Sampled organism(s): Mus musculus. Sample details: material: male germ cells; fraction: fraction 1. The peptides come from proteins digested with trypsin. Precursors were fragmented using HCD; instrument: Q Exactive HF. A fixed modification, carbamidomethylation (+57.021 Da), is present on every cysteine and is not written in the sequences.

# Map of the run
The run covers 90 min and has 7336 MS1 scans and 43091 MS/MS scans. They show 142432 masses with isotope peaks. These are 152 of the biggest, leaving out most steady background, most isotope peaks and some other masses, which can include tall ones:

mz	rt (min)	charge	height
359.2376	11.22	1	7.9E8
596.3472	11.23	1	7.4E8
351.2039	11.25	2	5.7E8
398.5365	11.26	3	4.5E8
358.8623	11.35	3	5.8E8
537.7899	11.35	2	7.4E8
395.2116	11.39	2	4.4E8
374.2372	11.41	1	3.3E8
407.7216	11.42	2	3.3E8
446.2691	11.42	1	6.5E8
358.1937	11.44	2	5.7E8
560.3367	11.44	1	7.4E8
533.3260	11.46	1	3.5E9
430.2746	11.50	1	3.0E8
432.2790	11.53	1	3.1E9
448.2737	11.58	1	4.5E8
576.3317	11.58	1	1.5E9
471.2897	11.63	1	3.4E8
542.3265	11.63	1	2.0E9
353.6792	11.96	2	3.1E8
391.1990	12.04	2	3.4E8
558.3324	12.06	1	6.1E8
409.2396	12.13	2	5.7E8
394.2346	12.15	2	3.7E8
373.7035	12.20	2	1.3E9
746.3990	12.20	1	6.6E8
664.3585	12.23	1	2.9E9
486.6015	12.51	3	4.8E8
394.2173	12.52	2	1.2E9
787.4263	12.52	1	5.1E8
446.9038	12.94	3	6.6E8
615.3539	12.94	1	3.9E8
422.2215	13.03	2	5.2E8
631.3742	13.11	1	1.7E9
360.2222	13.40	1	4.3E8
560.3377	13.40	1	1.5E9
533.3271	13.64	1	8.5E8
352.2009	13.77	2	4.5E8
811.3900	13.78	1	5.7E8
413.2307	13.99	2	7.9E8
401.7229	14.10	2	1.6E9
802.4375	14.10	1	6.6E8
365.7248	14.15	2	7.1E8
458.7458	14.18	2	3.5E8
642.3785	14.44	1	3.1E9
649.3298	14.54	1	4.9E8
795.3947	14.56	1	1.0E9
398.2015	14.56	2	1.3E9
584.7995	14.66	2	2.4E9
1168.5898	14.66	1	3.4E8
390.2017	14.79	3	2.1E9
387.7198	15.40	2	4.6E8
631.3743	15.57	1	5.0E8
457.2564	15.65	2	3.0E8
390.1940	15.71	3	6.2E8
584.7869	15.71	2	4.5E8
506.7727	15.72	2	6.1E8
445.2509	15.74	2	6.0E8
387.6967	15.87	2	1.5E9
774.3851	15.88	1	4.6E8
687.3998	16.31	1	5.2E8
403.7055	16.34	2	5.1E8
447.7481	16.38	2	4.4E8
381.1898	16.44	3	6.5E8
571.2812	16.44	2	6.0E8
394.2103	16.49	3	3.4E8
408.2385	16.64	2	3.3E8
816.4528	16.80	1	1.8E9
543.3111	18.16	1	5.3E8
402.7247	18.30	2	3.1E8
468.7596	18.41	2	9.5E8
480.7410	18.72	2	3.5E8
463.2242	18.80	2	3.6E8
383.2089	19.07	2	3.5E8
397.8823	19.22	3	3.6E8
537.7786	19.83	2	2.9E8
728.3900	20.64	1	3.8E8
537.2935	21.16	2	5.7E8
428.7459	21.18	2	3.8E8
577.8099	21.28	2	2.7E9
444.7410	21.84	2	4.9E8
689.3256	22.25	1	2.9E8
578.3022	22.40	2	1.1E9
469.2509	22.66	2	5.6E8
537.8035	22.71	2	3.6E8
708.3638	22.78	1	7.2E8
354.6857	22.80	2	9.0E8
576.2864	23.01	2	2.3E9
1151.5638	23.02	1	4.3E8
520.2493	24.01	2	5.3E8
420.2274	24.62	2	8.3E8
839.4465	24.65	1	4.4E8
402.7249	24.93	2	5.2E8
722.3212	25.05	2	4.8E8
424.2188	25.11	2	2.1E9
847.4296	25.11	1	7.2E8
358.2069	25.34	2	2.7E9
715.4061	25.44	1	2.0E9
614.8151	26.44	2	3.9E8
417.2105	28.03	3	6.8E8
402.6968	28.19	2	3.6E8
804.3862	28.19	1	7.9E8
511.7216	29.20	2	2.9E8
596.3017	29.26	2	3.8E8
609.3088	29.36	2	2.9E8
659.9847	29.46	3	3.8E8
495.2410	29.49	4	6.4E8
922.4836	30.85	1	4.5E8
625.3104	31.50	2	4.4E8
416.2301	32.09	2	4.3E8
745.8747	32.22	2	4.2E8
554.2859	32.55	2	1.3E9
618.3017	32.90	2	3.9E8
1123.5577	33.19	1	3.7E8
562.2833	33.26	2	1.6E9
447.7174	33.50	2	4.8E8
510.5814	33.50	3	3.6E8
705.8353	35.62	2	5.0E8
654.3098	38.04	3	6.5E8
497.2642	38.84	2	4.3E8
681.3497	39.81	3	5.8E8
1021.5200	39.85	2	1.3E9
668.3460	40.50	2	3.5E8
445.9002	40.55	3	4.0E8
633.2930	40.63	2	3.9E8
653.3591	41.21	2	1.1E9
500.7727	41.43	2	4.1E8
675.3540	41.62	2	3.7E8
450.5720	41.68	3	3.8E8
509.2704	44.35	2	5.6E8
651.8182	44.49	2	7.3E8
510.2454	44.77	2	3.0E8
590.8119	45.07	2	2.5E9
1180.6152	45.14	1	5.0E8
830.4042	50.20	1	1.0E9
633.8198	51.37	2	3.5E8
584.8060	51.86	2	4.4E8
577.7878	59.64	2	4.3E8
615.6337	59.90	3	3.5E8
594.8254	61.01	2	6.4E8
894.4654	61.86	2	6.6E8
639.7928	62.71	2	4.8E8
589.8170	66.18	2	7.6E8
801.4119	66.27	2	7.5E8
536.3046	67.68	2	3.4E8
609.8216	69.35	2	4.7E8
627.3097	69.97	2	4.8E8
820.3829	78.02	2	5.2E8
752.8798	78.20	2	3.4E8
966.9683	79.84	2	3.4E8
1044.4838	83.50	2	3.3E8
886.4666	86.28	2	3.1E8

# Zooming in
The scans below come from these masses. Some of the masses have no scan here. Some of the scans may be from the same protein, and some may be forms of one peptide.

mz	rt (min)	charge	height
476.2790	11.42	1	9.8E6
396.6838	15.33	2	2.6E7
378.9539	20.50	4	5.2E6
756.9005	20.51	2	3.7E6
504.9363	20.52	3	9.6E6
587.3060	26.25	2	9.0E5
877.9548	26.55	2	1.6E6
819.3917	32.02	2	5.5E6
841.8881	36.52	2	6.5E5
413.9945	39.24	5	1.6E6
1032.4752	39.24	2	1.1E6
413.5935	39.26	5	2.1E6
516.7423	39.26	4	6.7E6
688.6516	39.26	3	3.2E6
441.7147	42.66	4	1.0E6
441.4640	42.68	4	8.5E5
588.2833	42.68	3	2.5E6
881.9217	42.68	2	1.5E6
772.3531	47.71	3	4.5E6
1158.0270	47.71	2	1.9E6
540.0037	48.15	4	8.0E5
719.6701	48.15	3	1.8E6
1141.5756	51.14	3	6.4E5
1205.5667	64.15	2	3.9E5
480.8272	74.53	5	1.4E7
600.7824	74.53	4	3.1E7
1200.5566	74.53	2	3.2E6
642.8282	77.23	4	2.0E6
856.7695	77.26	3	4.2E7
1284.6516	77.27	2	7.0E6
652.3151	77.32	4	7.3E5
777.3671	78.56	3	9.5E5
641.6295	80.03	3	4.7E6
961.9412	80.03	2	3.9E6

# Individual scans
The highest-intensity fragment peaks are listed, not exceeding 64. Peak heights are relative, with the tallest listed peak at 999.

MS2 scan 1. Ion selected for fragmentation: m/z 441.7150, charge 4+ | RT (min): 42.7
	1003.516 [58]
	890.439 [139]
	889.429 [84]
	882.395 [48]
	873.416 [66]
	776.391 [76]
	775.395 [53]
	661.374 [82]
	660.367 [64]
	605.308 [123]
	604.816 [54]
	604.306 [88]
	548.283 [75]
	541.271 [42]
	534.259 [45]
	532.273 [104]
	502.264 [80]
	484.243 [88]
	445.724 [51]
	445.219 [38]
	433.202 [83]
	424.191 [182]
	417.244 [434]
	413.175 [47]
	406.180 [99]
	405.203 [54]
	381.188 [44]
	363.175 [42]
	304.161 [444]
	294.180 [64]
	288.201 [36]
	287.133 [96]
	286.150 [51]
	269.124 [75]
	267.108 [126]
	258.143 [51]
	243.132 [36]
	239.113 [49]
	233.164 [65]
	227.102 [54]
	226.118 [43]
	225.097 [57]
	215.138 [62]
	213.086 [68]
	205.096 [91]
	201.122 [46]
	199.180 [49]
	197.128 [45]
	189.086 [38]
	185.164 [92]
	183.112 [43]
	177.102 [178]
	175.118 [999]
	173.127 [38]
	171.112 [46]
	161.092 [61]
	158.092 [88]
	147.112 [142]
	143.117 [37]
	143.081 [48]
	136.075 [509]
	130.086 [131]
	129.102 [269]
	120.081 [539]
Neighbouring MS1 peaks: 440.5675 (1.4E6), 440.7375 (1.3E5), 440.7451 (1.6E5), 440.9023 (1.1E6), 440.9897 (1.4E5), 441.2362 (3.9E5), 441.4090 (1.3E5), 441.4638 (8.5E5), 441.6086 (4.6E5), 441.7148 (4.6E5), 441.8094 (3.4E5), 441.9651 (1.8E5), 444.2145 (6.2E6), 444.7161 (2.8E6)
What each peak is:
immonium Y	136.08
y1-NH3	158.09
a2	161.09
y1	175.12
b2	189.09
int PD	213.09
int EI-CO	215.14
int SH	225.10
int EI	243.13
y2-H2O	286.15
y2-NH3	287.13
y2	304.16
b4	413.18
y3	417.24
b5	541.27
y4	548.28
y5	605.31
b8	882.40
Peptide call: STSHKPDEIYGMIER isolated at M+1 (99%)

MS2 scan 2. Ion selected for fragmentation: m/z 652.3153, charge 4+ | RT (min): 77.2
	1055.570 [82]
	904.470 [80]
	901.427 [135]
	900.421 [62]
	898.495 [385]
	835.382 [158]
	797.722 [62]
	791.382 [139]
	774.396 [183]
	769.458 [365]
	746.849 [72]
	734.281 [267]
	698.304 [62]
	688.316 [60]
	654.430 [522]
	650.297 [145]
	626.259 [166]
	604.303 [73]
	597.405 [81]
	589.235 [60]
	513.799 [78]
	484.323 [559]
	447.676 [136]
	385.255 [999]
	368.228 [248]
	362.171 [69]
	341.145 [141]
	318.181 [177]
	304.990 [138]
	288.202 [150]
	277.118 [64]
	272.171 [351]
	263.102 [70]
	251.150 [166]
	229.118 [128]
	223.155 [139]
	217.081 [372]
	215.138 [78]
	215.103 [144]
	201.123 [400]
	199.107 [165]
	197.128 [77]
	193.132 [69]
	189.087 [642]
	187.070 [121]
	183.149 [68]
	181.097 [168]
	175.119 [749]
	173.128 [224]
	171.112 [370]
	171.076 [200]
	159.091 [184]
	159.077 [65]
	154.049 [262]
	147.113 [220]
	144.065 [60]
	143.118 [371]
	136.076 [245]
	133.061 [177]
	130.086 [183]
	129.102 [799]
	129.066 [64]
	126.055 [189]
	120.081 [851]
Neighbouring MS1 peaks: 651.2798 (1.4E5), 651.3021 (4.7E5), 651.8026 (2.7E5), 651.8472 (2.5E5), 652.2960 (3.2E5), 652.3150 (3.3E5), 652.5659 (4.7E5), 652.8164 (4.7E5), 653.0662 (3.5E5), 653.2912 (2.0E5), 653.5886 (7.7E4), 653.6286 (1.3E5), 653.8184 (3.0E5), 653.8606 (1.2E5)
What each peak is:
y1	175.12
a2	189.09
y3++	193.13
b2	217.08
y2	288.20
y3-NH3	368.23
y3	385.26
y4	484.32
y9++	513.80
y5	597.41
y6	654.43
y7	769.46
y8	898.50
Peptide call: SEPTQALELTEDDIKEDGIVPLR + a calcium ion in place of two protons (+37.947 Da) (site open) (40%)

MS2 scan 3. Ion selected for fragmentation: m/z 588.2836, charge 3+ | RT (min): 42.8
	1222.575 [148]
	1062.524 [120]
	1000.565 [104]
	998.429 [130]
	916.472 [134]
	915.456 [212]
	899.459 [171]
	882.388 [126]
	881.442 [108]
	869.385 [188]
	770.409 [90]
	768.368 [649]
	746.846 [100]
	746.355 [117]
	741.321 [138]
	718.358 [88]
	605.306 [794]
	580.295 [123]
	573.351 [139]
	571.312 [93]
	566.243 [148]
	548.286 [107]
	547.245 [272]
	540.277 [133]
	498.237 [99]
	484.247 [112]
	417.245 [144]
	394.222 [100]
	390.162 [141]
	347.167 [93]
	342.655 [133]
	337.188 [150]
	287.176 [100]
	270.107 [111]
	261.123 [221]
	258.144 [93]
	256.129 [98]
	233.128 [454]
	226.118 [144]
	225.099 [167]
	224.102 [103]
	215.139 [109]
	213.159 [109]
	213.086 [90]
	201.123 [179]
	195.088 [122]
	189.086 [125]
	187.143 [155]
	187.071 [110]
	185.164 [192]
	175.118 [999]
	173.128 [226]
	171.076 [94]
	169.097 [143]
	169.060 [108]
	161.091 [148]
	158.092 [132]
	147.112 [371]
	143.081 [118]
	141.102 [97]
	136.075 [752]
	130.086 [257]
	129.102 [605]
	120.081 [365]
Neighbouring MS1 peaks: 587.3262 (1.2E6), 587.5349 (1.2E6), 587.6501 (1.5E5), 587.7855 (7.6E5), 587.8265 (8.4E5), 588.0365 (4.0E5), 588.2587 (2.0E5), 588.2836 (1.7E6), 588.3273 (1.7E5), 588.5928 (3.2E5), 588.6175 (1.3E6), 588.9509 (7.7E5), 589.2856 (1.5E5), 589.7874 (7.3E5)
What each peak is:
immonium Y	136.08
y1-NH3	158.09
a2	161.09
b2-H2O	171.08
y1	175.12
b2	189.09
y3	417.25
b9++	498.24
y4	548.29
y5	605.31
y6	768.37
y7	881.44
b8	882.39
y10	1222.58
Peptide call: STSHKPDEIYGMIER (99%)

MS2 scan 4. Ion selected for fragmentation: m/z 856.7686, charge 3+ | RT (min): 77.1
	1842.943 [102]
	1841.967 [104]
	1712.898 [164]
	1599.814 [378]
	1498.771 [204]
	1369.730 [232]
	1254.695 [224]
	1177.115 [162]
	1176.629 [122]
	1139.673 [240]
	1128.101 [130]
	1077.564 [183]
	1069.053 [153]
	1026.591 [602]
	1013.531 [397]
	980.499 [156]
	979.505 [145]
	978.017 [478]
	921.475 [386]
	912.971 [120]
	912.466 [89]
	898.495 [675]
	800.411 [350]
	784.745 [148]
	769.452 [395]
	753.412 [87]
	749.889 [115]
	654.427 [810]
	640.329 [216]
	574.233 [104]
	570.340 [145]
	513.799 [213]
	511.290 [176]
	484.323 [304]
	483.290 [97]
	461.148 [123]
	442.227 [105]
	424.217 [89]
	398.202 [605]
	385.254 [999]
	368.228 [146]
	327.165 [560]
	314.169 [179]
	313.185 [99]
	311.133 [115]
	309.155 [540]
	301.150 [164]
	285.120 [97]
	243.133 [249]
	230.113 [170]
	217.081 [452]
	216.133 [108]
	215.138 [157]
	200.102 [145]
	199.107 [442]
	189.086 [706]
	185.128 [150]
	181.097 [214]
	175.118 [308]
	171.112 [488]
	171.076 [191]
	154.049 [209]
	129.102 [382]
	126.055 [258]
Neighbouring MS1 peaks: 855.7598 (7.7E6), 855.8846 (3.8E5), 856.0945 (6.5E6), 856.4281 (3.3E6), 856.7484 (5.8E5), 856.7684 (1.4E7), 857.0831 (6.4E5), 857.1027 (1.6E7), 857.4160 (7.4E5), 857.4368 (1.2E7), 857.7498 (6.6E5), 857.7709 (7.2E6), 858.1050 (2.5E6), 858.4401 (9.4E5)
What each peak is:
int GI	171.11
y1	175.12
int PT-H2O	181.10
int AL	185.13
a2	189.09
int PT	199.11
int QA	200.10
int LT	215.14
b2	217.08
int TQ	230.11
int LE	243.13
int TQA	301.15
int PTQ-H2O	309.16
int QAL	313.19
int ALE	314.17
int PTQ	327.17
y3-NH3	368.23
y3	385.25
int PTQA	398.20
int QALE	442.23
int TEDD	461.15
y4	484.32
y9++	513.80
y10++	570.34
int PTQALE	640.33
y6	654.43
y13++	749.89
y7	769.45
y21+++	784.75
y14++	800.41
y8	898.50
y16-H2O++	912.47
y16-H2O++ 13C	912.97
y16++	921.48
y17++	978.02
y18++	1013.53
y9	1026.59
y19-NH3++	1069.05
y19++	1077.56
y10	1139.67
y11	1254.70
y12	1369.73
y13	1498.77
y14	1599.81
y15	1712.90
Peptide call: SEPTQALELTEDDIKEDGIVPLR (99%)

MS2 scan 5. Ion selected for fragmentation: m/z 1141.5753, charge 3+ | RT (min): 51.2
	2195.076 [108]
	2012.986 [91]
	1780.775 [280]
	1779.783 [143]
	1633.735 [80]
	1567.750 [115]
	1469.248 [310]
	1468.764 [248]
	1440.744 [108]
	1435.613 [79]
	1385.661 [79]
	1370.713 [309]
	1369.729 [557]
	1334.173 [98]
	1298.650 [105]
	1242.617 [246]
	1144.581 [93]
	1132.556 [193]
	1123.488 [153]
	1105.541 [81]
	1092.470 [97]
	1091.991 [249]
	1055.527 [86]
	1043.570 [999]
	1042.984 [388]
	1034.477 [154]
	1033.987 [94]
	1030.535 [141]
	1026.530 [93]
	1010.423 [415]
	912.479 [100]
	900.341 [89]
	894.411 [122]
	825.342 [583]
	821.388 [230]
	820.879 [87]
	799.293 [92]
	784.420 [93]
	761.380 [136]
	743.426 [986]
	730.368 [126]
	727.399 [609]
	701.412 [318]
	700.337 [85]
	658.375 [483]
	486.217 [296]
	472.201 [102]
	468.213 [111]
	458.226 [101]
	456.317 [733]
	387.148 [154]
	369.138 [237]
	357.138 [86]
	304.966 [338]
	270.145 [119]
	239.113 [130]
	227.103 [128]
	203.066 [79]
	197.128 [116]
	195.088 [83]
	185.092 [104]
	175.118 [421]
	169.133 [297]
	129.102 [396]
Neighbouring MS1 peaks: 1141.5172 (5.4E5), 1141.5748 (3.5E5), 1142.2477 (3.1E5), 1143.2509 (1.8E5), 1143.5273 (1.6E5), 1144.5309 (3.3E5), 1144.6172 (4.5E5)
What each peak is:
y1-H2O	129.10
b2	203.07
int PTA	270.15
b4-H2O	369.14
b4	387.15
b5-H2O	468.21
b5	486.22
y6	743.43
y9	1030.54
y26++	1334.17
y12	1369.73
y13	1440.74
y29++	1468.76
Peptide call: SDSPVPTAPTSSGPKPSTTSVAPELATDPELEKK isolated at M+1 (60%)

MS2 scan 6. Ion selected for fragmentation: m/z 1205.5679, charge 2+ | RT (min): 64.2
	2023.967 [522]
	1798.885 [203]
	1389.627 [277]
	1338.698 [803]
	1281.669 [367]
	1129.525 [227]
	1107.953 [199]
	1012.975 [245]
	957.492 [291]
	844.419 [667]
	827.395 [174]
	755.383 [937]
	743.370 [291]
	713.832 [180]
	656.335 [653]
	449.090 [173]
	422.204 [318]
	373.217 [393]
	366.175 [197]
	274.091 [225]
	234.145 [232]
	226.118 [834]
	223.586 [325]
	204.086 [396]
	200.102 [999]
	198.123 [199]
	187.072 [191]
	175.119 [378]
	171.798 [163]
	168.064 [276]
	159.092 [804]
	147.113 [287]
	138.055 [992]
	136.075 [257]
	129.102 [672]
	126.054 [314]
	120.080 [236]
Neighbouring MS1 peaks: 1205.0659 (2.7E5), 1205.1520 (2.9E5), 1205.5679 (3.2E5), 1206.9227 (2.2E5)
What each peak is:
immonium W	159.09
y1	175.12
int EG	187.07
int PQ-CO	198.12
b2	200.10
int PQ	226.12
y3	373.22
y6	656.34
y7	743.37
y8-NH3	827.40
y8	844.42
y9	957.49
y12	1281.67
y13	1338.70
y19	2023.97
Peptide call: AQWPQSEDEGPLNLTSGPEPTR isolated at M+1 (90%)

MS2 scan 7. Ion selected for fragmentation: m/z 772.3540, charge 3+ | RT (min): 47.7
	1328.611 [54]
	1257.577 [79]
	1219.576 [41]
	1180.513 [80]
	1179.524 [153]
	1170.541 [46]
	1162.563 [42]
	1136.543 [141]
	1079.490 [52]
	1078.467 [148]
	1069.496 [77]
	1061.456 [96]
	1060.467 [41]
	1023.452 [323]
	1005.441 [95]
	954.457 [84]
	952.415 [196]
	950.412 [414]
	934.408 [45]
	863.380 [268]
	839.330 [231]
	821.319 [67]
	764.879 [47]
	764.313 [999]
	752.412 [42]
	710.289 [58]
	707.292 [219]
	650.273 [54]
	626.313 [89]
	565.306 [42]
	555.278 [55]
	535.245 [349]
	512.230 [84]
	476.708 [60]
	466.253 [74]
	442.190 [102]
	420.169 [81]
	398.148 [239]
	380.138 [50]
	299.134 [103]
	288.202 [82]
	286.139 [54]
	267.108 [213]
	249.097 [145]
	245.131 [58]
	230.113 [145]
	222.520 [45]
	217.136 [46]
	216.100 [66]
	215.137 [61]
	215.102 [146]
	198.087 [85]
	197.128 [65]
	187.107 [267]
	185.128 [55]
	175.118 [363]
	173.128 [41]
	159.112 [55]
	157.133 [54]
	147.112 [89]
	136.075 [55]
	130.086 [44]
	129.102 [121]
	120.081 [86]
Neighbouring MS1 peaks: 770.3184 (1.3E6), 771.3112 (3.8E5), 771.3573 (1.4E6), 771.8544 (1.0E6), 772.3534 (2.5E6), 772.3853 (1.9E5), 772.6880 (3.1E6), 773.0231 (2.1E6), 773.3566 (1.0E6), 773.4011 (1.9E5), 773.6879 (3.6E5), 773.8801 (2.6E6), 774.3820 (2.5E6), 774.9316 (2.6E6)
What each peak is:
int LA-CO	157.13
int SV-CO	159.11
y1	175.12
int LA	185.13
int SV	187.11
int LT-H2O	197.13
int LT	215.14
y4-NH3++	216.10
int TQ	230.11
b2-H2O	249.10
b2	267.11
b3-H2O	380.14
b3	398.15
b7++	420.17
int PSQE	442.19
b8++	476.71
b9++	512.23
y5	535.25
int PSQEL	555.28
int PSQELA	626.31
y6	650.27
y7	707.29
b6	710.29
y8	764.31
b7-H2O	821.32
b7	839.33
y9	863.38
b8-H2O	934.41
y10	950.41
b8	952.42
b9-H2O	1005.44
b9	1023.45
y11-H2O	1060.47
y11	1078.47
b10	1136.54
y12	1179.52
b11-H2O	1219.58
Peptide call: EHMPSQELALTQSVGGDSSADR (99%)

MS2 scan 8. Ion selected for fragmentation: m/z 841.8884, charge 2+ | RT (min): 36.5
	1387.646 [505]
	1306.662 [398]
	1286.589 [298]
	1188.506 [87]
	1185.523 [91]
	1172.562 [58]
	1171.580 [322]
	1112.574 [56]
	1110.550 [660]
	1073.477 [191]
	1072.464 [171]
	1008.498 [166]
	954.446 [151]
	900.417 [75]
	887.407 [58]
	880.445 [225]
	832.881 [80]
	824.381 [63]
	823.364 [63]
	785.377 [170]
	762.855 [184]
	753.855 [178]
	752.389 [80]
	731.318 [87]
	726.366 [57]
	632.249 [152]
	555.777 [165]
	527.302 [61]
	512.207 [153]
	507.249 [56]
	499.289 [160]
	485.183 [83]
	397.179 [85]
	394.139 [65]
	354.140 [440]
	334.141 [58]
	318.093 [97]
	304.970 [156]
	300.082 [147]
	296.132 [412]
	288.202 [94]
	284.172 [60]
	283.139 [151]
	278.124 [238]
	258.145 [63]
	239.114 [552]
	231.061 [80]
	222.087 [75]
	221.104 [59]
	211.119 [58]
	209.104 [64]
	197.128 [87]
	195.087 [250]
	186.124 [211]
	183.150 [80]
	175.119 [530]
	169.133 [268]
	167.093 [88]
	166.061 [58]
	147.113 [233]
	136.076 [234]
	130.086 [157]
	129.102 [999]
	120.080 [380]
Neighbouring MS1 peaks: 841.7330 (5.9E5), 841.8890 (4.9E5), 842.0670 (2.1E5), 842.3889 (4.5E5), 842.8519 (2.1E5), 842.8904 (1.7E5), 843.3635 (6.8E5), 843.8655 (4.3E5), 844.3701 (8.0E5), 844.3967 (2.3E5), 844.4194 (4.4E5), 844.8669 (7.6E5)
What each peak is:
immonium F	120.08
immonium Y	136.08
y1	175.12
b3-H2O	278.12
y2	288.20
b3	296.13
int HTD	354.14
b4	397.18
b5	512.21
y6	752.39
y12-H2O++	753.86
y12++	762.86
precursor-H2O++	832.88
y7	880.45
y8	1008.50
y9	1171.58
y10	1286.59
y11	1387.65
Peptide call: SAHTDYQQTSEFIR (99%)

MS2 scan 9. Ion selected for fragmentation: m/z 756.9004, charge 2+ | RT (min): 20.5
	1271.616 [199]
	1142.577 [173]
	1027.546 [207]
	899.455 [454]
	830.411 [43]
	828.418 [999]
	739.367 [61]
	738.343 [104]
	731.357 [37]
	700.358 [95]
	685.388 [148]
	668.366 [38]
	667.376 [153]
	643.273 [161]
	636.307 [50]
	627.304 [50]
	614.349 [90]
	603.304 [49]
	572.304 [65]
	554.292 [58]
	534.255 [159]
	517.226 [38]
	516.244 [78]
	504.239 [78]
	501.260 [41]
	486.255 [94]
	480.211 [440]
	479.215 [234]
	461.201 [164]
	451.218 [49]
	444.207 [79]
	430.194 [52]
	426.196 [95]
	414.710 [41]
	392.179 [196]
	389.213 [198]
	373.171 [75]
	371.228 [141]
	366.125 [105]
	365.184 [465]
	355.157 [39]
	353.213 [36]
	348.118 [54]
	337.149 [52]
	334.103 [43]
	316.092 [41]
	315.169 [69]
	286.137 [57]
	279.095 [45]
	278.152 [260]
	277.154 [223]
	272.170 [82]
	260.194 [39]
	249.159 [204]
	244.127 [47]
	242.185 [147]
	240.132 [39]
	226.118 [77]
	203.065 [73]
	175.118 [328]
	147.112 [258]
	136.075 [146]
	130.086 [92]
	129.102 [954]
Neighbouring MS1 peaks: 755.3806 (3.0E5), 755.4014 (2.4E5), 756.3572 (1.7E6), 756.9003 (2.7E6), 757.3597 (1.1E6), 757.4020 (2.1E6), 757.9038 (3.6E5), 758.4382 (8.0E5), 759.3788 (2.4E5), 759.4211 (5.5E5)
What each peak is:
y1	175.12
int PQ	226.12
b2	242.19
int DK	244.13
b3-H2O	353.21
int KED-H2O	355.16
b3	371.23
int KED	373.17
y3	389.21
y7++	414.71
int EDKA	444.21
b4	486.26
y4	504.24
b10-NH3++	554.29
y5	603.30
b5	614.35
y11-H2O++	627.30
y11++	636.31
b6-H2O	667.38
b6-NH3	668.37
b6	685.39
y12++	700.36
y7	828.42
y8	899.46
y9	1027.55
y10	1142.58
y11	1271.62
Peptide call: LKEDKAPQVDVDR (99%)

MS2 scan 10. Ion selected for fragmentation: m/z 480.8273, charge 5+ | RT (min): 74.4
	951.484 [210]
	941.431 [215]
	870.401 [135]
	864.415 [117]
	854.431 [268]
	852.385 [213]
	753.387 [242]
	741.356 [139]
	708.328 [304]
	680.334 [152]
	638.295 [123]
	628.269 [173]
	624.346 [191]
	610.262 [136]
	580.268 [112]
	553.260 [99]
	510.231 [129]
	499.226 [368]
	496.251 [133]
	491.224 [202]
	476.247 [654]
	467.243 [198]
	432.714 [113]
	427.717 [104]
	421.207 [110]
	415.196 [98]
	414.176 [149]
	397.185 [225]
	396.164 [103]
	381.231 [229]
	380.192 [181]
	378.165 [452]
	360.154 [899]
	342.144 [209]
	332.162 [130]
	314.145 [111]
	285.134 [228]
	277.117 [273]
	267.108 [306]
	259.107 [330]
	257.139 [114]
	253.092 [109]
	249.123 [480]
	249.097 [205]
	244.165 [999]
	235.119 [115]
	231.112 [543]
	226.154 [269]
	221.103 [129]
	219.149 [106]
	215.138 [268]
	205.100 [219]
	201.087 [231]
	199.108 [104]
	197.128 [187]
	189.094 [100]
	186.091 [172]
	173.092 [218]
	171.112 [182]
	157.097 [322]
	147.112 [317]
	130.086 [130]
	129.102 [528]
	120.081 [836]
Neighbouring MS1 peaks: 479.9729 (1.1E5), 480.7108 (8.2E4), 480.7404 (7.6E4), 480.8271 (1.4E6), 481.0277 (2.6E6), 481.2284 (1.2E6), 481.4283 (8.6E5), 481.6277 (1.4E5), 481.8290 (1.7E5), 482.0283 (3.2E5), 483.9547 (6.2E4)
What each peak is:
immonium F	120.08
y1-H2O	129.10
y1-NH3	130.09
y1	147.11
int PT-CO	171.11
int AE-CO	173.09
int PT	199.11
int AE	201.09
y2-H2O	226.15
int HP	235.12
y2	244.17
int EH-H2O	249.10
a2	249.12
int DH	253.09
int HF-CO	257.14
b2-H2O	259.11
int EH	267.11
b2	277.12
int HF	285.13
b3-H2O	360.15
b3	378.17
int IEH	380.19
int EHF-H2O	396.16
int EHF	414.18
y7++	427.72
y8-H2O++	467.24
y8++	476.25
y4	496.25
int HFVD	499.23
int EKDH	510.23
y5	624.35
int PTEKDH	708.33
y6	753.39
y7	854.43
y8	951.48
Peptide call: EFTMAEIEHFVDPTEKDHPK (99%)

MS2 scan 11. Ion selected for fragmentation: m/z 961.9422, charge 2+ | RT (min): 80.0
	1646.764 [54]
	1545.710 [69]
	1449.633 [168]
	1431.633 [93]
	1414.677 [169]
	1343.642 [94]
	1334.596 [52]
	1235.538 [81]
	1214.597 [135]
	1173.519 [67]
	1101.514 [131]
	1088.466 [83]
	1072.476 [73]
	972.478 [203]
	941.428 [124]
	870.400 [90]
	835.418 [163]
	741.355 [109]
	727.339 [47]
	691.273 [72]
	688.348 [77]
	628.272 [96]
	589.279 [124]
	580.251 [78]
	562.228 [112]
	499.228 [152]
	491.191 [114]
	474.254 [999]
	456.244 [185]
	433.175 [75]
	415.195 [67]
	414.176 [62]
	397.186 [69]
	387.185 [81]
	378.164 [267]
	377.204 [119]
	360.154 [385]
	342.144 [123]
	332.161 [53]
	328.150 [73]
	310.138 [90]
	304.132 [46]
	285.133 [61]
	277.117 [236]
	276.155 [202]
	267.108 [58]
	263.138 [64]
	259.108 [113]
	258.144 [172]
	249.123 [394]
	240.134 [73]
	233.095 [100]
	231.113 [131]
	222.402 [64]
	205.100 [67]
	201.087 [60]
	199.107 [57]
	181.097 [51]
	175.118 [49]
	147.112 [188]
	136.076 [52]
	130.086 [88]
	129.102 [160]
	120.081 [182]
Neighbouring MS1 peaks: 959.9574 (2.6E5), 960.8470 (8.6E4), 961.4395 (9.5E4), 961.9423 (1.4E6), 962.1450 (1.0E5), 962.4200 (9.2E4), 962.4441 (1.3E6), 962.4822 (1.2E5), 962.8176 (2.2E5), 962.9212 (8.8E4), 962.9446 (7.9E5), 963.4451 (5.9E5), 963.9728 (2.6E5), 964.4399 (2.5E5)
Compared with scan 10, this peptide measures about 477.23 Da lighter. The peaks in common include scan 10's b2, b3 and y1. Moved by the same mass: scan 10's y6 to 276.16 (y2 here), y7 to 377.20 (y3 here), y8 to 474.25 (y4 here).
What each peak is:
immonium F	120.08
y1-H2O	129.10
y1-NH3	130.09
y1	147.11
int PT-H2O	181.10
int PT	199.11
int AE	201.09
int TM-CO	205.10
int TM	233.10
a2	249.12
y2-H2O	258.14
b2-H2O	259.11
int EH	267.11
y2	276.16
b2	277.12
int HF	285.13
int TMA	304.13
int PTE-H2O	310.14
int PTE	328.15
b3-H2O	360.15
y3	377.20
b3	378.16
int EHF	414.18
int TMAE	433.18
y4-H2O	456.24
y4	474.25
b4-H2O	491.19
int HFVD	499.23
b5-H2O	562.23
b5	580.25
y5	589.28
y6	688.35
b6-H2O	691.27
y7	835.42
y8	972.48
b9	1088.47
y9	1101.51
y10	1214.60
b10	1235.54
b11	1334.60
y11	1343.64
y12	1414.68
b12-H2O	1431.63
b12	1449.63
y13	1545.71
y14	1646.76
Peptide call: EFTMAEIEHFVDPTEK (99%)

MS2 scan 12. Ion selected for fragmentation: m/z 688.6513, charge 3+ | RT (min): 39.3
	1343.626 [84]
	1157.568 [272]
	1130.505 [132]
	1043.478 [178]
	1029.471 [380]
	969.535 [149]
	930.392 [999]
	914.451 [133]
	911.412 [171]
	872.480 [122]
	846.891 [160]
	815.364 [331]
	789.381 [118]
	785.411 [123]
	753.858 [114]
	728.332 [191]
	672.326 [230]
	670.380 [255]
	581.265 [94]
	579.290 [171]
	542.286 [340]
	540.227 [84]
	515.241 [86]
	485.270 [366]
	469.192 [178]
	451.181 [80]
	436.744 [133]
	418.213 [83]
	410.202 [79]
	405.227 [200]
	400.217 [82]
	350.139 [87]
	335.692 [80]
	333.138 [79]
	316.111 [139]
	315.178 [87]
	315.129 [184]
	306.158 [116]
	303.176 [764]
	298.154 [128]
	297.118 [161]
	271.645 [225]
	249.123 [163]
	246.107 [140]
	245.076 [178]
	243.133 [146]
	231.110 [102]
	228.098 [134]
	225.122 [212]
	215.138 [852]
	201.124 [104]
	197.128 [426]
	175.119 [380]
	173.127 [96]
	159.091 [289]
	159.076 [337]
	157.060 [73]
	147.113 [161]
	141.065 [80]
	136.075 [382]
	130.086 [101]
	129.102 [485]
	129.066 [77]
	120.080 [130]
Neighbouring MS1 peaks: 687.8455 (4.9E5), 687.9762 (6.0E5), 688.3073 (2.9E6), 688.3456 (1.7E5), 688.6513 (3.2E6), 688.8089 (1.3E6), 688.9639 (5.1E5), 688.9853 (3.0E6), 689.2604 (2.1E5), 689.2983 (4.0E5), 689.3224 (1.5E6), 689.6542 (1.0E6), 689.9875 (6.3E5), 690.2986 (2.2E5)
What each peak is:
immonium Y	136.08
immonium W	159.09
y1	175.12
a2	215.14
b2-H2O	225.12
b2	243.13
int ED	245.08
y4++	271.65
y2	306.16
int WK	315.18
int EDA	316.11
y5++	335.69
y3	405.23
b4-H2O	469.19
y8++	515.24
b5-H2O	540.23
y4	542.29
y9++	579.29
y5	670.38
y10++	672.33
y11++	753.86
y6	785.41
y12++	789.38
y13++	846.89
y14++	911.41
y7	914.45
y8	1029.47
y9	1157.57
Peptide call: ELEDAYWKDEDKHVMR (99%)

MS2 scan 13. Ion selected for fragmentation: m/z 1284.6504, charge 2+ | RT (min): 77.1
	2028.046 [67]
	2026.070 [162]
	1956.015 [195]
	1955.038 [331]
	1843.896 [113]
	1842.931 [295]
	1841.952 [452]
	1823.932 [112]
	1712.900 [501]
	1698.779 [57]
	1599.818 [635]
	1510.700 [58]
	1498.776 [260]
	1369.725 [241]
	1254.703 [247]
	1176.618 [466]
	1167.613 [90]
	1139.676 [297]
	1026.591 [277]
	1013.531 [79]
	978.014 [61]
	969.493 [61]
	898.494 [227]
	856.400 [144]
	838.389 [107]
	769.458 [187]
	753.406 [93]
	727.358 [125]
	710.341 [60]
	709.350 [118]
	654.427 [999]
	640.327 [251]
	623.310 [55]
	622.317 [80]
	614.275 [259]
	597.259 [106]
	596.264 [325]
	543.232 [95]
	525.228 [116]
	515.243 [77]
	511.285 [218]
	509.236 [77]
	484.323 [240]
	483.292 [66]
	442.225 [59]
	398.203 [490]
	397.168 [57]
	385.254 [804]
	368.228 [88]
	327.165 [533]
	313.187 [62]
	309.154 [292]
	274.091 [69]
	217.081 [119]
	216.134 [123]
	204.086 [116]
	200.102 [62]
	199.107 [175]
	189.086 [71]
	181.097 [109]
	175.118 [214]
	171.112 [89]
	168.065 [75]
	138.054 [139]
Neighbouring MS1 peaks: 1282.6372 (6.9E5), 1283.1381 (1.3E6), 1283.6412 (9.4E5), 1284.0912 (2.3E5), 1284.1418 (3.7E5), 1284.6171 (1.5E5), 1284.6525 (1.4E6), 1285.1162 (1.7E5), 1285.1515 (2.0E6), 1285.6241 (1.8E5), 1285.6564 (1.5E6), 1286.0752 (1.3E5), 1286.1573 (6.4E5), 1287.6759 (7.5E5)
Same neutral mass as scan 4, in a different charge state and at about the same time. Shared peaks include that scan's y10, y11, y12, y13, y14, y15, y17++ and y18++.
What each peak is:
int GI	171.11
y1	175.12
int PT-H2O	181.10
a2	189.09
int PT	199.11
int QA	200.10
b2	217.08
int PTQ-H2O	309.15
int QAL	313.19
int PTQ	327.17
y3-NH3	368.23
y3	385.25
b4-H2O	397.17
int PTQA	398.20
int QALE	442.23
y4	484.32
int PTQAL	511.29
a5	515.24
b5-H2O	525.23
b5	543.23
b6-H2O	596.26
b6-NH3	597.26
b6	614.28
int PTQALE	640.33
y6	654.43
b7-H2O	709.35
b7-NH3	710.34
b7	727.36
y7	769.46
b8-H2O	838.39
b8	856.40
y8	898.49
b9	969.49
y17++	978.01
y18++	1013.53
y9	1026.59
y10	1139.68
y21-H2O++	1167.61
y21++	1176.62
y11	1254.70
y12	1369.73
y13	1498.78
y14	1599.82
y15	1712.90
y16-H2O	1823.93
y16	1841.95
y17	1955.04
y18	2026.07
Peptide call: SEPTQALELTEDDIKEDGIVPLR (99%)

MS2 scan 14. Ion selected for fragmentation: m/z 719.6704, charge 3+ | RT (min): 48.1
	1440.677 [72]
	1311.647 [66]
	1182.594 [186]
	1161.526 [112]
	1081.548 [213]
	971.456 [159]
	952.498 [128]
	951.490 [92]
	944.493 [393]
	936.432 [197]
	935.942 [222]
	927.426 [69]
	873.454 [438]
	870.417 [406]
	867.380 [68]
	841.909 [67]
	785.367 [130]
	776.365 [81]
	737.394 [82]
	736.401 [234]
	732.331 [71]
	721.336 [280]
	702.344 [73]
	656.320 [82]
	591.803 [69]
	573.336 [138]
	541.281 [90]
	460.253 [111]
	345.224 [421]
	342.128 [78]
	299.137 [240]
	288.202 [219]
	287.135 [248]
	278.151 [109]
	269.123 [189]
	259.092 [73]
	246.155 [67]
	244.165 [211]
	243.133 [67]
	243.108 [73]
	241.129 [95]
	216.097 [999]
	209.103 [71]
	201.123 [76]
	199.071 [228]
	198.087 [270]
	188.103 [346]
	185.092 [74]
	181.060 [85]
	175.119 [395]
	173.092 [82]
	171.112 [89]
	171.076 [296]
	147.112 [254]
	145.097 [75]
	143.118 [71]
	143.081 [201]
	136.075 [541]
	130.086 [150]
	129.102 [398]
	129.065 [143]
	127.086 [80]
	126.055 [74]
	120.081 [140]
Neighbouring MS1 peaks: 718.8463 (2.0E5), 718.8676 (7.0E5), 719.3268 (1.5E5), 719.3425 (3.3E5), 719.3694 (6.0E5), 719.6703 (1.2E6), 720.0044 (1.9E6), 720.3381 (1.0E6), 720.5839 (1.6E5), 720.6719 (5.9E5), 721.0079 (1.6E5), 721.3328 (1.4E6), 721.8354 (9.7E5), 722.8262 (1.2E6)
What each peak is:
immonium Y	136.08
int GL-CO	143.12
int TA-CO	145.10
int GL	171.11
int TA	173.09
y1	175.12
a2	188.10
b2-H2O	198.09
b2-NH3	199.07
int HA	209.10
b2	216.10
int LE	243.13
y2	246.16
int EE	259.09
b3-H2O	269.12
b3	287.14
y3	345.22
y4	460.25
y9++	541.28
y5	573.34
y10++	591.80
y11++	656.32
y6	736.40
y13-H2O++	776.37
y13++	785.37
y14++	841.91
y15++	870.42
y7	873.45
y16-NH3++	927.43
y16++	935.94
y8	944.49
y17++	971.46
y9	1081.55
y10	1182.59
y11	1311.65
y12	1440.68
Peptide call: NTAMGLEEETHAHYIDVAR (99%)

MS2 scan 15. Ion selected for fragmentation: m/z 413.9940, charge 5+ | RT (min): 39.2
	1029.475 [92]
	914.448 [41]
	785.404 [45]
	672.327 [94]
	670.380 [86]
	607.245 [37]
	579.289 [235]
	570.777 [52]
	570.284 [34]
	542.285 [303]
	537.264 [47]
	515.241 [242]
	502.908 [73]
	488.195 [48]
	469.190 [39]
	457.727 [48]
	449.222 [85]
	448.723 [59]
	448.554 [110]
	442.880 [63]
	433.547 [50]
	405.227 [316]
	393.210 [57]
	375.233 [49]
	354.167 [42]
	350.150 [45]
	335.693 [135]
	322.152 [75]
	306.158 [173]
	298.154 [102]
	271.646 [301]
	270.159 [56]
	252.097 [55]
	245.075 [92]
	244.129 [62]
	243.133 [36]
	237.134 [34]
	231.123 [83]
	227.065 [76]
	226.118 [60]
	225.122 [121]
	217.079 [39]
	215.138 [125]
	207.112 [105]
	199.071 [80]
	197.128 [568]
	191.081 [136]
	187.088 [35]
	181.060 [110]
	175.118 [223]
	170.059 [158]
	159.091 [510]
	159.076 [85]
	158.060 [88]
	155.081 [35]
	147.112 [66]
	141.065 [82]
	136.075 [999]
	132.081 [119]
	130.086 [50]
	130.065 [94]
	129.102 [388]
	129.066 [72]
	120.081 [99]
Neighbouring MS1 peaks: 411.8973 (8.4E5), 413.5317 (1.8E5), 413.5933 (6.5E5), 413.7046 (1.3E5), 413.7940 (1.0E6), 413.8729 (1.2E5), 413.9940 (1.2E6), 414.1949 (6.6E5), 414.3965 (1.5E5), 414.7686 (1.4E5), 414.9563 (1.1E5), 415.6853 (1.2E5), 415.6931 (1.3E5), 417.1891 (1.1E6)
What each peak is:
immonium Y	136.08
immonium W	159.09
y1	175.12
a2	215.14
int ED-CO	217.08
b2-H2O	225.12
int ED-H2O	227.07
int HV	237.13
b2	243.13
int KD	244.13
int ED	245.08
y4++	271.65
y2	306.16
int YW-CO	322.15
y5++	335.69
int YW	350.15
b3-H2O	354.17
y6++	393.21
y3	405.23
y10+++	448.55
y7-H2O++	448.72
y7-H2O++ 13C	449.22
y7++	457.73
b4-H2O	469.19
int KDED	488.20
y11+++	502.91
y8++	515.24
y4	542.29
y9-H2O++	570.28
y9-NH3++	570.78
y9++	579.29
y5	670.38
y10++	672.33
y6	785.40
y7	914.45
y8	1029.48
Peptide call: ELEDAYWKDEDKHVMR isolated at M+2 (99%)

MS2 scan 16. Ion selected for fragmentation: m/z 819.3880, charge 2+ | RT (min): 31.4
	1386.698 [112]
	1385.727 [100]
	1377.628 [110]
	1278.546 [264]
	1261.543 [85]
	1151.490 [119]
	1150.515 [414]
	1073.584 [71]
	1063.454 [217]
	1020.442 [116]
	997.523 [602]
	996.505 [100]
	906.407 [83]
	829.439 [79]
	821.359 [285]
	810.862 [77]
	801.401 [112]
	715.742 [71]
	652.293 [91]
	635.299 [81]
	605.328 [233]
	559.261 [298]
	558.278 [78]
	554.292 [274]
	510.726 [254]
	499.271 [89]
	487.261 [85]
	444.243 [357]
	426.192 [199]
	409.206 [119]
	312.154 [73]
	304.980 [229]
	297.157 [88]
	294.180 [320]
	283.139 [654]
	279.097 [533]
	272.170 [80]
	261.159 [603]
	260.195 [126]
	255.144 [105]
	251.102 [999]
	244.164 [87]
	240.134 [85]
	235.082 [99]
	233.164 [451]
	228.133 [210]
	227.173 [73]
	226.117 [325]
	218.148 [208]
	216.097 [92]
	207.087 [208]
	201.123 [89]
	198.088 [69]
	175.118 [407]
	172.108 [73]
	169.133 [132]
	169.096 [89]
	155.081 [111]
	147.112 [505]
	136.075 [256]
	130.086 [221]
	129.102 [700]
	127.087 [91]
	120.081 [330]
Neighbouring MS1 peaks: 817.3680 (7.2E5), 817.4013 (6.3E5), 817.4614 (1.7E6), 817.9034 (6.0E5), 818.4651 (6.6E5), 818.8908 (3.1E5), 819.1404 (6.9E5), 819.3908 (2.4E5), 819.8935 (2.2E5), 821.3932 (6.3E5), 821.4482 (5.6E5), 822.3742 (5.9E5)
What each peak is:
immonium F	120.08
y1	175.12
a2	233.16
b2	261.16
y5	635.30
y7	821.36
y9	1063.45
y10	1150.52
y11-NH3	1261.54
y11	1278.55
y12	1377.63
Peptide call: LFVQSNQGEEETTR (99%)

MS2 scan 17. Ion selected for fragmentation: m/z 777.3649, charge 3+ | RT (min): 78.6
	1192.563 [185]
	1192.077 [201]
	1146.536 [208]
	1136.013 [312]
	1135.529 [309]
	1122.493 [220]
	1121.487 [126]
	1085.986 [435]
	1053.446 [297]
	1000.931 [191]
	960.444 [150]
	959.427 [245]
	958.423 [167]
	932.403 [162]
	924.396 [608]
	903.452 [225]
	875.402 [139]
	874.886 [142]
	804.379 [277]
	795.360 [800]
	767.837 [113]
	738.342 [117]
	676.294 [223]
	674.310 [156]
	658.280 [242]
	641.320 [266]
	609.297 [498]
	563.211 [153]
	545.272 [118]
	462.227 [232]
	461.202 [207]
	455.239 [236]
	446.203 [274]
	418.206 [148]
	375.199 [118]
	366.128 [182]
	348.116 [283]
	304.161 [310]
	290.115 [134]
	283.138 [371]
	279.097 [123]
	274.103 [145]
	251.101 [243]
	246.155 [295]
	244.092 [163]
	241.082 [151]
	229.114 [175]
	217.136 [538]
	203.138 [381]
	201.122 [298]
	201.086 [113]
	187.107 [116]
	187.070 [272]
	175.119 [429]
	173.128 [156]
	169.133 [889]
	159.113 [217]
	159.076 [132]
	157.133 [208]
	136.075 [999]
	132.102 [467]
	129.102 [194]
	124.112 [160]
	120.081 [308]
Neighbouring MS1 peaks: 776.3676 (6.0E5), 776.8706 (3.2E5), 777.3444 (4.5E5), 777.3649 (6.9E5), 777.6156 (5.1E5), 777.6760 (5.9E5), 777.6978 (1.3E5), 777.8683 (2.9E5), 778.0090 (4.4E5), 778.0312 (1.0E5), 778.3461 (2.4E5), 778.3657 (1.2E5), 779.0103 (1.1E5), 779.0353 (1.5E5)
What each peak is: none
Peptide call: not identified
A peptide near this m/z would explain some peaks: AFVHWYVGEGMEEGEFSEAR (3+), giving y1 175.12, y2 246.16, y3 375.20, b4 455.24, y4 462.23, y5 609.30, b5 641.32, y6 738.34, y7 795.36, b6 804.38, b7 903.45, y9 1053.45, b10 1146.54

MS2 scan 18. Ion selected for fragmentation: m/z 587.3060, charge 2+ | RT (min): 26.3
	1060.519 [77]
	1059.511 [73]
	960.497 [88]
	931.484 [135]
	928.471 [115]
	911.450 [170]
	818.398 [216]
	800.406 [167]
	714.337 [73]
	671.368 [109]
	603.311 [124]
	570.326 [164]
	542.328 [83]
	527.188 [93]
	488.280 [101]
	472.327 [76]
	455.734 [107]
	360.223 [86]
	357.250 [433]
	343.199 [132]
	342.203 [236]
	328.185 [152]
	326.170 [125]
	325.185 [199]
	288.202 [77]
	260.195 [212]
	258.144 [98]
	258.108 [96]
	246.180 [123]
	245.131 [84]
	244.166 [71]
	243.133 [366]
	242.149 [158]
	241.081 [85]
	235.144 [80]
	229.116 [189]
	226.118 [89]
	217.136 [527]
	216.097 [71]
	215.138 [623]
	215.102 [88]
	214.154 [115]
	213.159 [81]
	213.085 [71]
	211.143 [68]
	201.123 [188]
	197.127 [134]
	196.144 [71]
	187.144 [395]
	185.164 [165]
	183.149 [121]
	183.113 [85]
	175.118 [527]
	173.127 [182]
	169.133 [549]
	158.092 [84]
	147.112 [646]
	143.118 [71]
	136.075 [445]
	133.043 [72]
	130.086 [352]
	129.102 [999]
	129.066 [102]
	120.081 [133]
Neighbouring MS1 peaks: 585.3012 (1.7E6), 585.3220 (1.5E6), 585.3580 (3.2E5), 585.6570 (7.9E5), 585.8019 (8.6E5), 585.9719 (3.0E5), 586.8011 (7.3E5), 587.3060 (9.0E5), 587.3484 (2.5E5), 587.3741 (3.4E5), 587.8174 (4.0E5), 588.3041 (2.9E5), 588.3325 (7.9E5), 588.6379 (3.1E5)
What each peak is:
y1-H2O	129.10
y1-NH3	130.09
y1	147.11
a2	215.14
b2	243.13
y2	246.18
y3-NH3	343.20
y3	360.22
y4	488.28
y5	603.31
y6-NH3	714.34
y7	818.40
y8	931.48
y9	1060.52
Peptide call: LELSQN(+0.98)QNVK (98%)

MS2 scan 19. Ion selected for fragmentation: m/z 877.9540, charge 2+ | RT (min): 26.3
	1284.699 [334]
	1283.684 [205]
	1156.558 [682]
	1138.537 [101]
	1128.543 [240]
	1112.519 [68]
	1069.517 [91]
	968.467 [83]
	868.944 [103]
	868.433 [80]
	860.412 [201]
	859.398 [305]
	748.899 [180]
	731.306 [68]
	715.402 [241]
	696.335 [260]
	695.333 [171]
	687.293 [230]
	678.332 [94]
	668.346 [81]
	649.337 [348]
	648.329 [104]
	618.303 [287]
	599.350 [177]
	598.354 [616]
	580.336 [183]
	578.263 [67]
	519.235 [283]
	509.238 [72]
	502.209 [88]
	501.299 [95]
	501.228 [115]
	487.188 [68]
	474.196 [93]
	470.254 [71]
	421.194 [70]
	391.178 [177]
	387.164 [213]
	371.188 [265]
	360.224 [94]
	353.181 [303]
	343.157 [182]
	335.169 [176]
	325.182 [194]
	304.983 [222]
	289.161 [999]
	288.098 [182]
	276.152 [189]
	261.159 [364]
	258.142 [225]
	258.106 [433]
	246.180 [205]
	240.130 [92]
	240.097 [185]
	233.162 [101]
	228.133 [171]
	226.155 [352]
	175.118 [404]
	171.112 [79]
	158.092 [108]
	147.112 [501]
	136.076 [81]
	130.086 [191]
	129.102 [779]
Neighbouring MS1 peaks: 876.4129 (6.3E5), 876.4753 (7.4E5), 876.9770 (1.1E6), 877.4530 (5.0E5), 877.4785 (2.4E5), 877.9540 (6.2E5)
What each peak is:
y1-H2O	129.10
y1-NH3	130.09
y1	147.11
b3-H2O	240.10
int GTV-H2O	240.13
y2	246.18
b3	258.11
int GTV	258.14
int PPGT	353.18
int PLATS	470.25
y5	501.30
y6-H2O	580.34
y6	598.35
b13-H2O++	618.30
y7-NH3	668.35
b7	687.29
b15-H2O++	695.33
y15++	748.90
precursor-H2O++	868.43
precursor-NH3++	868.94
b10	968.47
b11	1069.52
b12-H2O	1138.54
b12	1156.56
Peptide call: AADSGERPLATSPPGTVK isolated at M+1 (90%)

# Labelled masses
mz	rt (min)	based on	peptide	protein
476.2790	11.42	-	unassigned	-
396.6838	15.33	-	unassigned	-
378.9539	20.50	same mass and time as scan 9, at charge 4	LKEDKAPQVDVDR	Gars1
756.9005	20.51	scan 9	LKEDKAPQVDVDR	Gars1
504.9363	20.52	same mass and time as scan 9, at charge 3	LKEDKAPQVDVDR	Gars1
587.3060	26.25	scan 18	LELSQN(+0.98)QNVK	Tfrc
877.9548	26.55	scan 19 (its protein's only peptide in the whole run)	AADSGERPLATSPPGTVK isolated at M+1	Wiz (rests on one peptide)
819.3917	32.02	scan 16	LFVQSNQGEEETTR	Txnl1
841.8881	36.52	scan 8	SAHTDYQQTSEFIR	Cpsf3
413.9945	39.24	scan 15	ELEDAYWKDEDKHVMR isolated at M+2	Ccdc124
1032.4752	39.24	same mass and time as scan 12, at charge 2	ELEDAYWKDEDKHVMR	Ccdc124
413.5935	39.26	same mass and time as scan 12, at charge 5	ELEDAYWKDEDKHVMR	Ccdc124
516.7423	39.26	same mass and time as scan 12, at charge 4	ELEDAYWKDEDKHVMR	Ccdc124
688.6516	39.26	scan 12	ELEDAYWKDEDKHVMR	Ccdc124
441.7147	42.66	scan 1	STSHKPDEIYGMIER isolated at M+1	Mettl3
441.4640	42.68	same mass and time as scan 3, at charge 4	STSHKPDEIYGMIER	Mettl3
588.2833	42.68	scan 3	STSHKPDEIYGMIER	Mettl3
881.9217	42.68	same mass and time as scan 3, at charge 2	STSHKPDEIYGMIER	Mettl3
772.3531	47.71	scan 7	EHMPSQELALTQSVGGDSSADR	Mettl3
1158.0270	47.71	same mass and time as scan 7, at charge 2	EHMPSQELALTQSVGGDSSADR	Mettl3
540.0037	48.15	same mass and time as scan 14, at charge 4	NTAMGLEEETHAHYIDVAR	Smg1
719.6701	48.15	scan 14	NTAMGLEEETHAHYIDVAR	Smg1
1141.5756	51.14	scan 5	SDSPVPTAPTSSGPKPSTTSVAPELATDPELEKK isolated at M+1 (uncertain)	Mettl3, if the peptide is right
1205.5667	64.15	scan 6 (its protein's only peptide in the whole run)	AQWPQSEDEGPLNLTSGPEPTR isolated at M+1	Wiz (rests on one peptide)
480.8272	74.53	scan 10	EFTMAEIEHFVDPTEKDHPK	Gars1
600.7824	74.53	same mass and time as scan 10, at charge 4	EFTMAEIEHFVDPTEKDHPK	Gars1
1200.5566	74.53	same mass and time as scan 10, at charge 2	EFTMAEIEHFVDPTEKDHPK	Gars1
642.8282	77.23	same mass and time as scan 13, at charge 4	SEPTQALELTEDDIKEDGIVPLR	Txnl1
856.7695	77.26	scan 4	SEPTQALELTEDDIKEDGIVPLR	Txnl1
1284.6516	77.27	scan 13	SEPTQALELTEDDIKEDGIVPLR	Txnl1
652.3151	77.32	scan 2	SEPTQALELTEDDIKEDGIVPLR plus a calcium ion in place of two protons (+37.947 Da), site not determined (only a guess)	Txnl1, if the peptide is right
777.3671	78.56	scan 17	unassigned	-
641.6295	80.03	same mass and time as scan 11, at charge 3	EFTMAEIEHFVDPTEK	Gars1
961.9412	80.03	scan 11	EFTMAEIEHFVDPTEK	Gars1

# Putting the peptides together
- Scans 1, 3 and 7: 2 peptides of N(6)-adenosine-methyltransferase catalytic subunit METTL3 (Mettl3, Q8C3P7). These scans cover residues 346-367 and 509-523 of its 580 residues. Scan 5 may belong here too.
- Scans 4, 13 and 16: 2 peptides of Thioredoxin-like protein 1 (Txnl1, Q8CDN6). These scans cover residues 212-234 and 246-259 of its 289 residues. Scan 2 may belong here too.
- Scans 6 and 19: 2 peptides of Protein Wiz (Wiz, O88286). These scans cover residues 1053-1074 and 1539-1556 of its 1684 residues.
- Scans 9, 10 and 11: 3 peptides of Glycine--tRNA ligase (Gars1, Q9CZD3). These scans cover residues 71-83 and 335-354 of its 729 residues.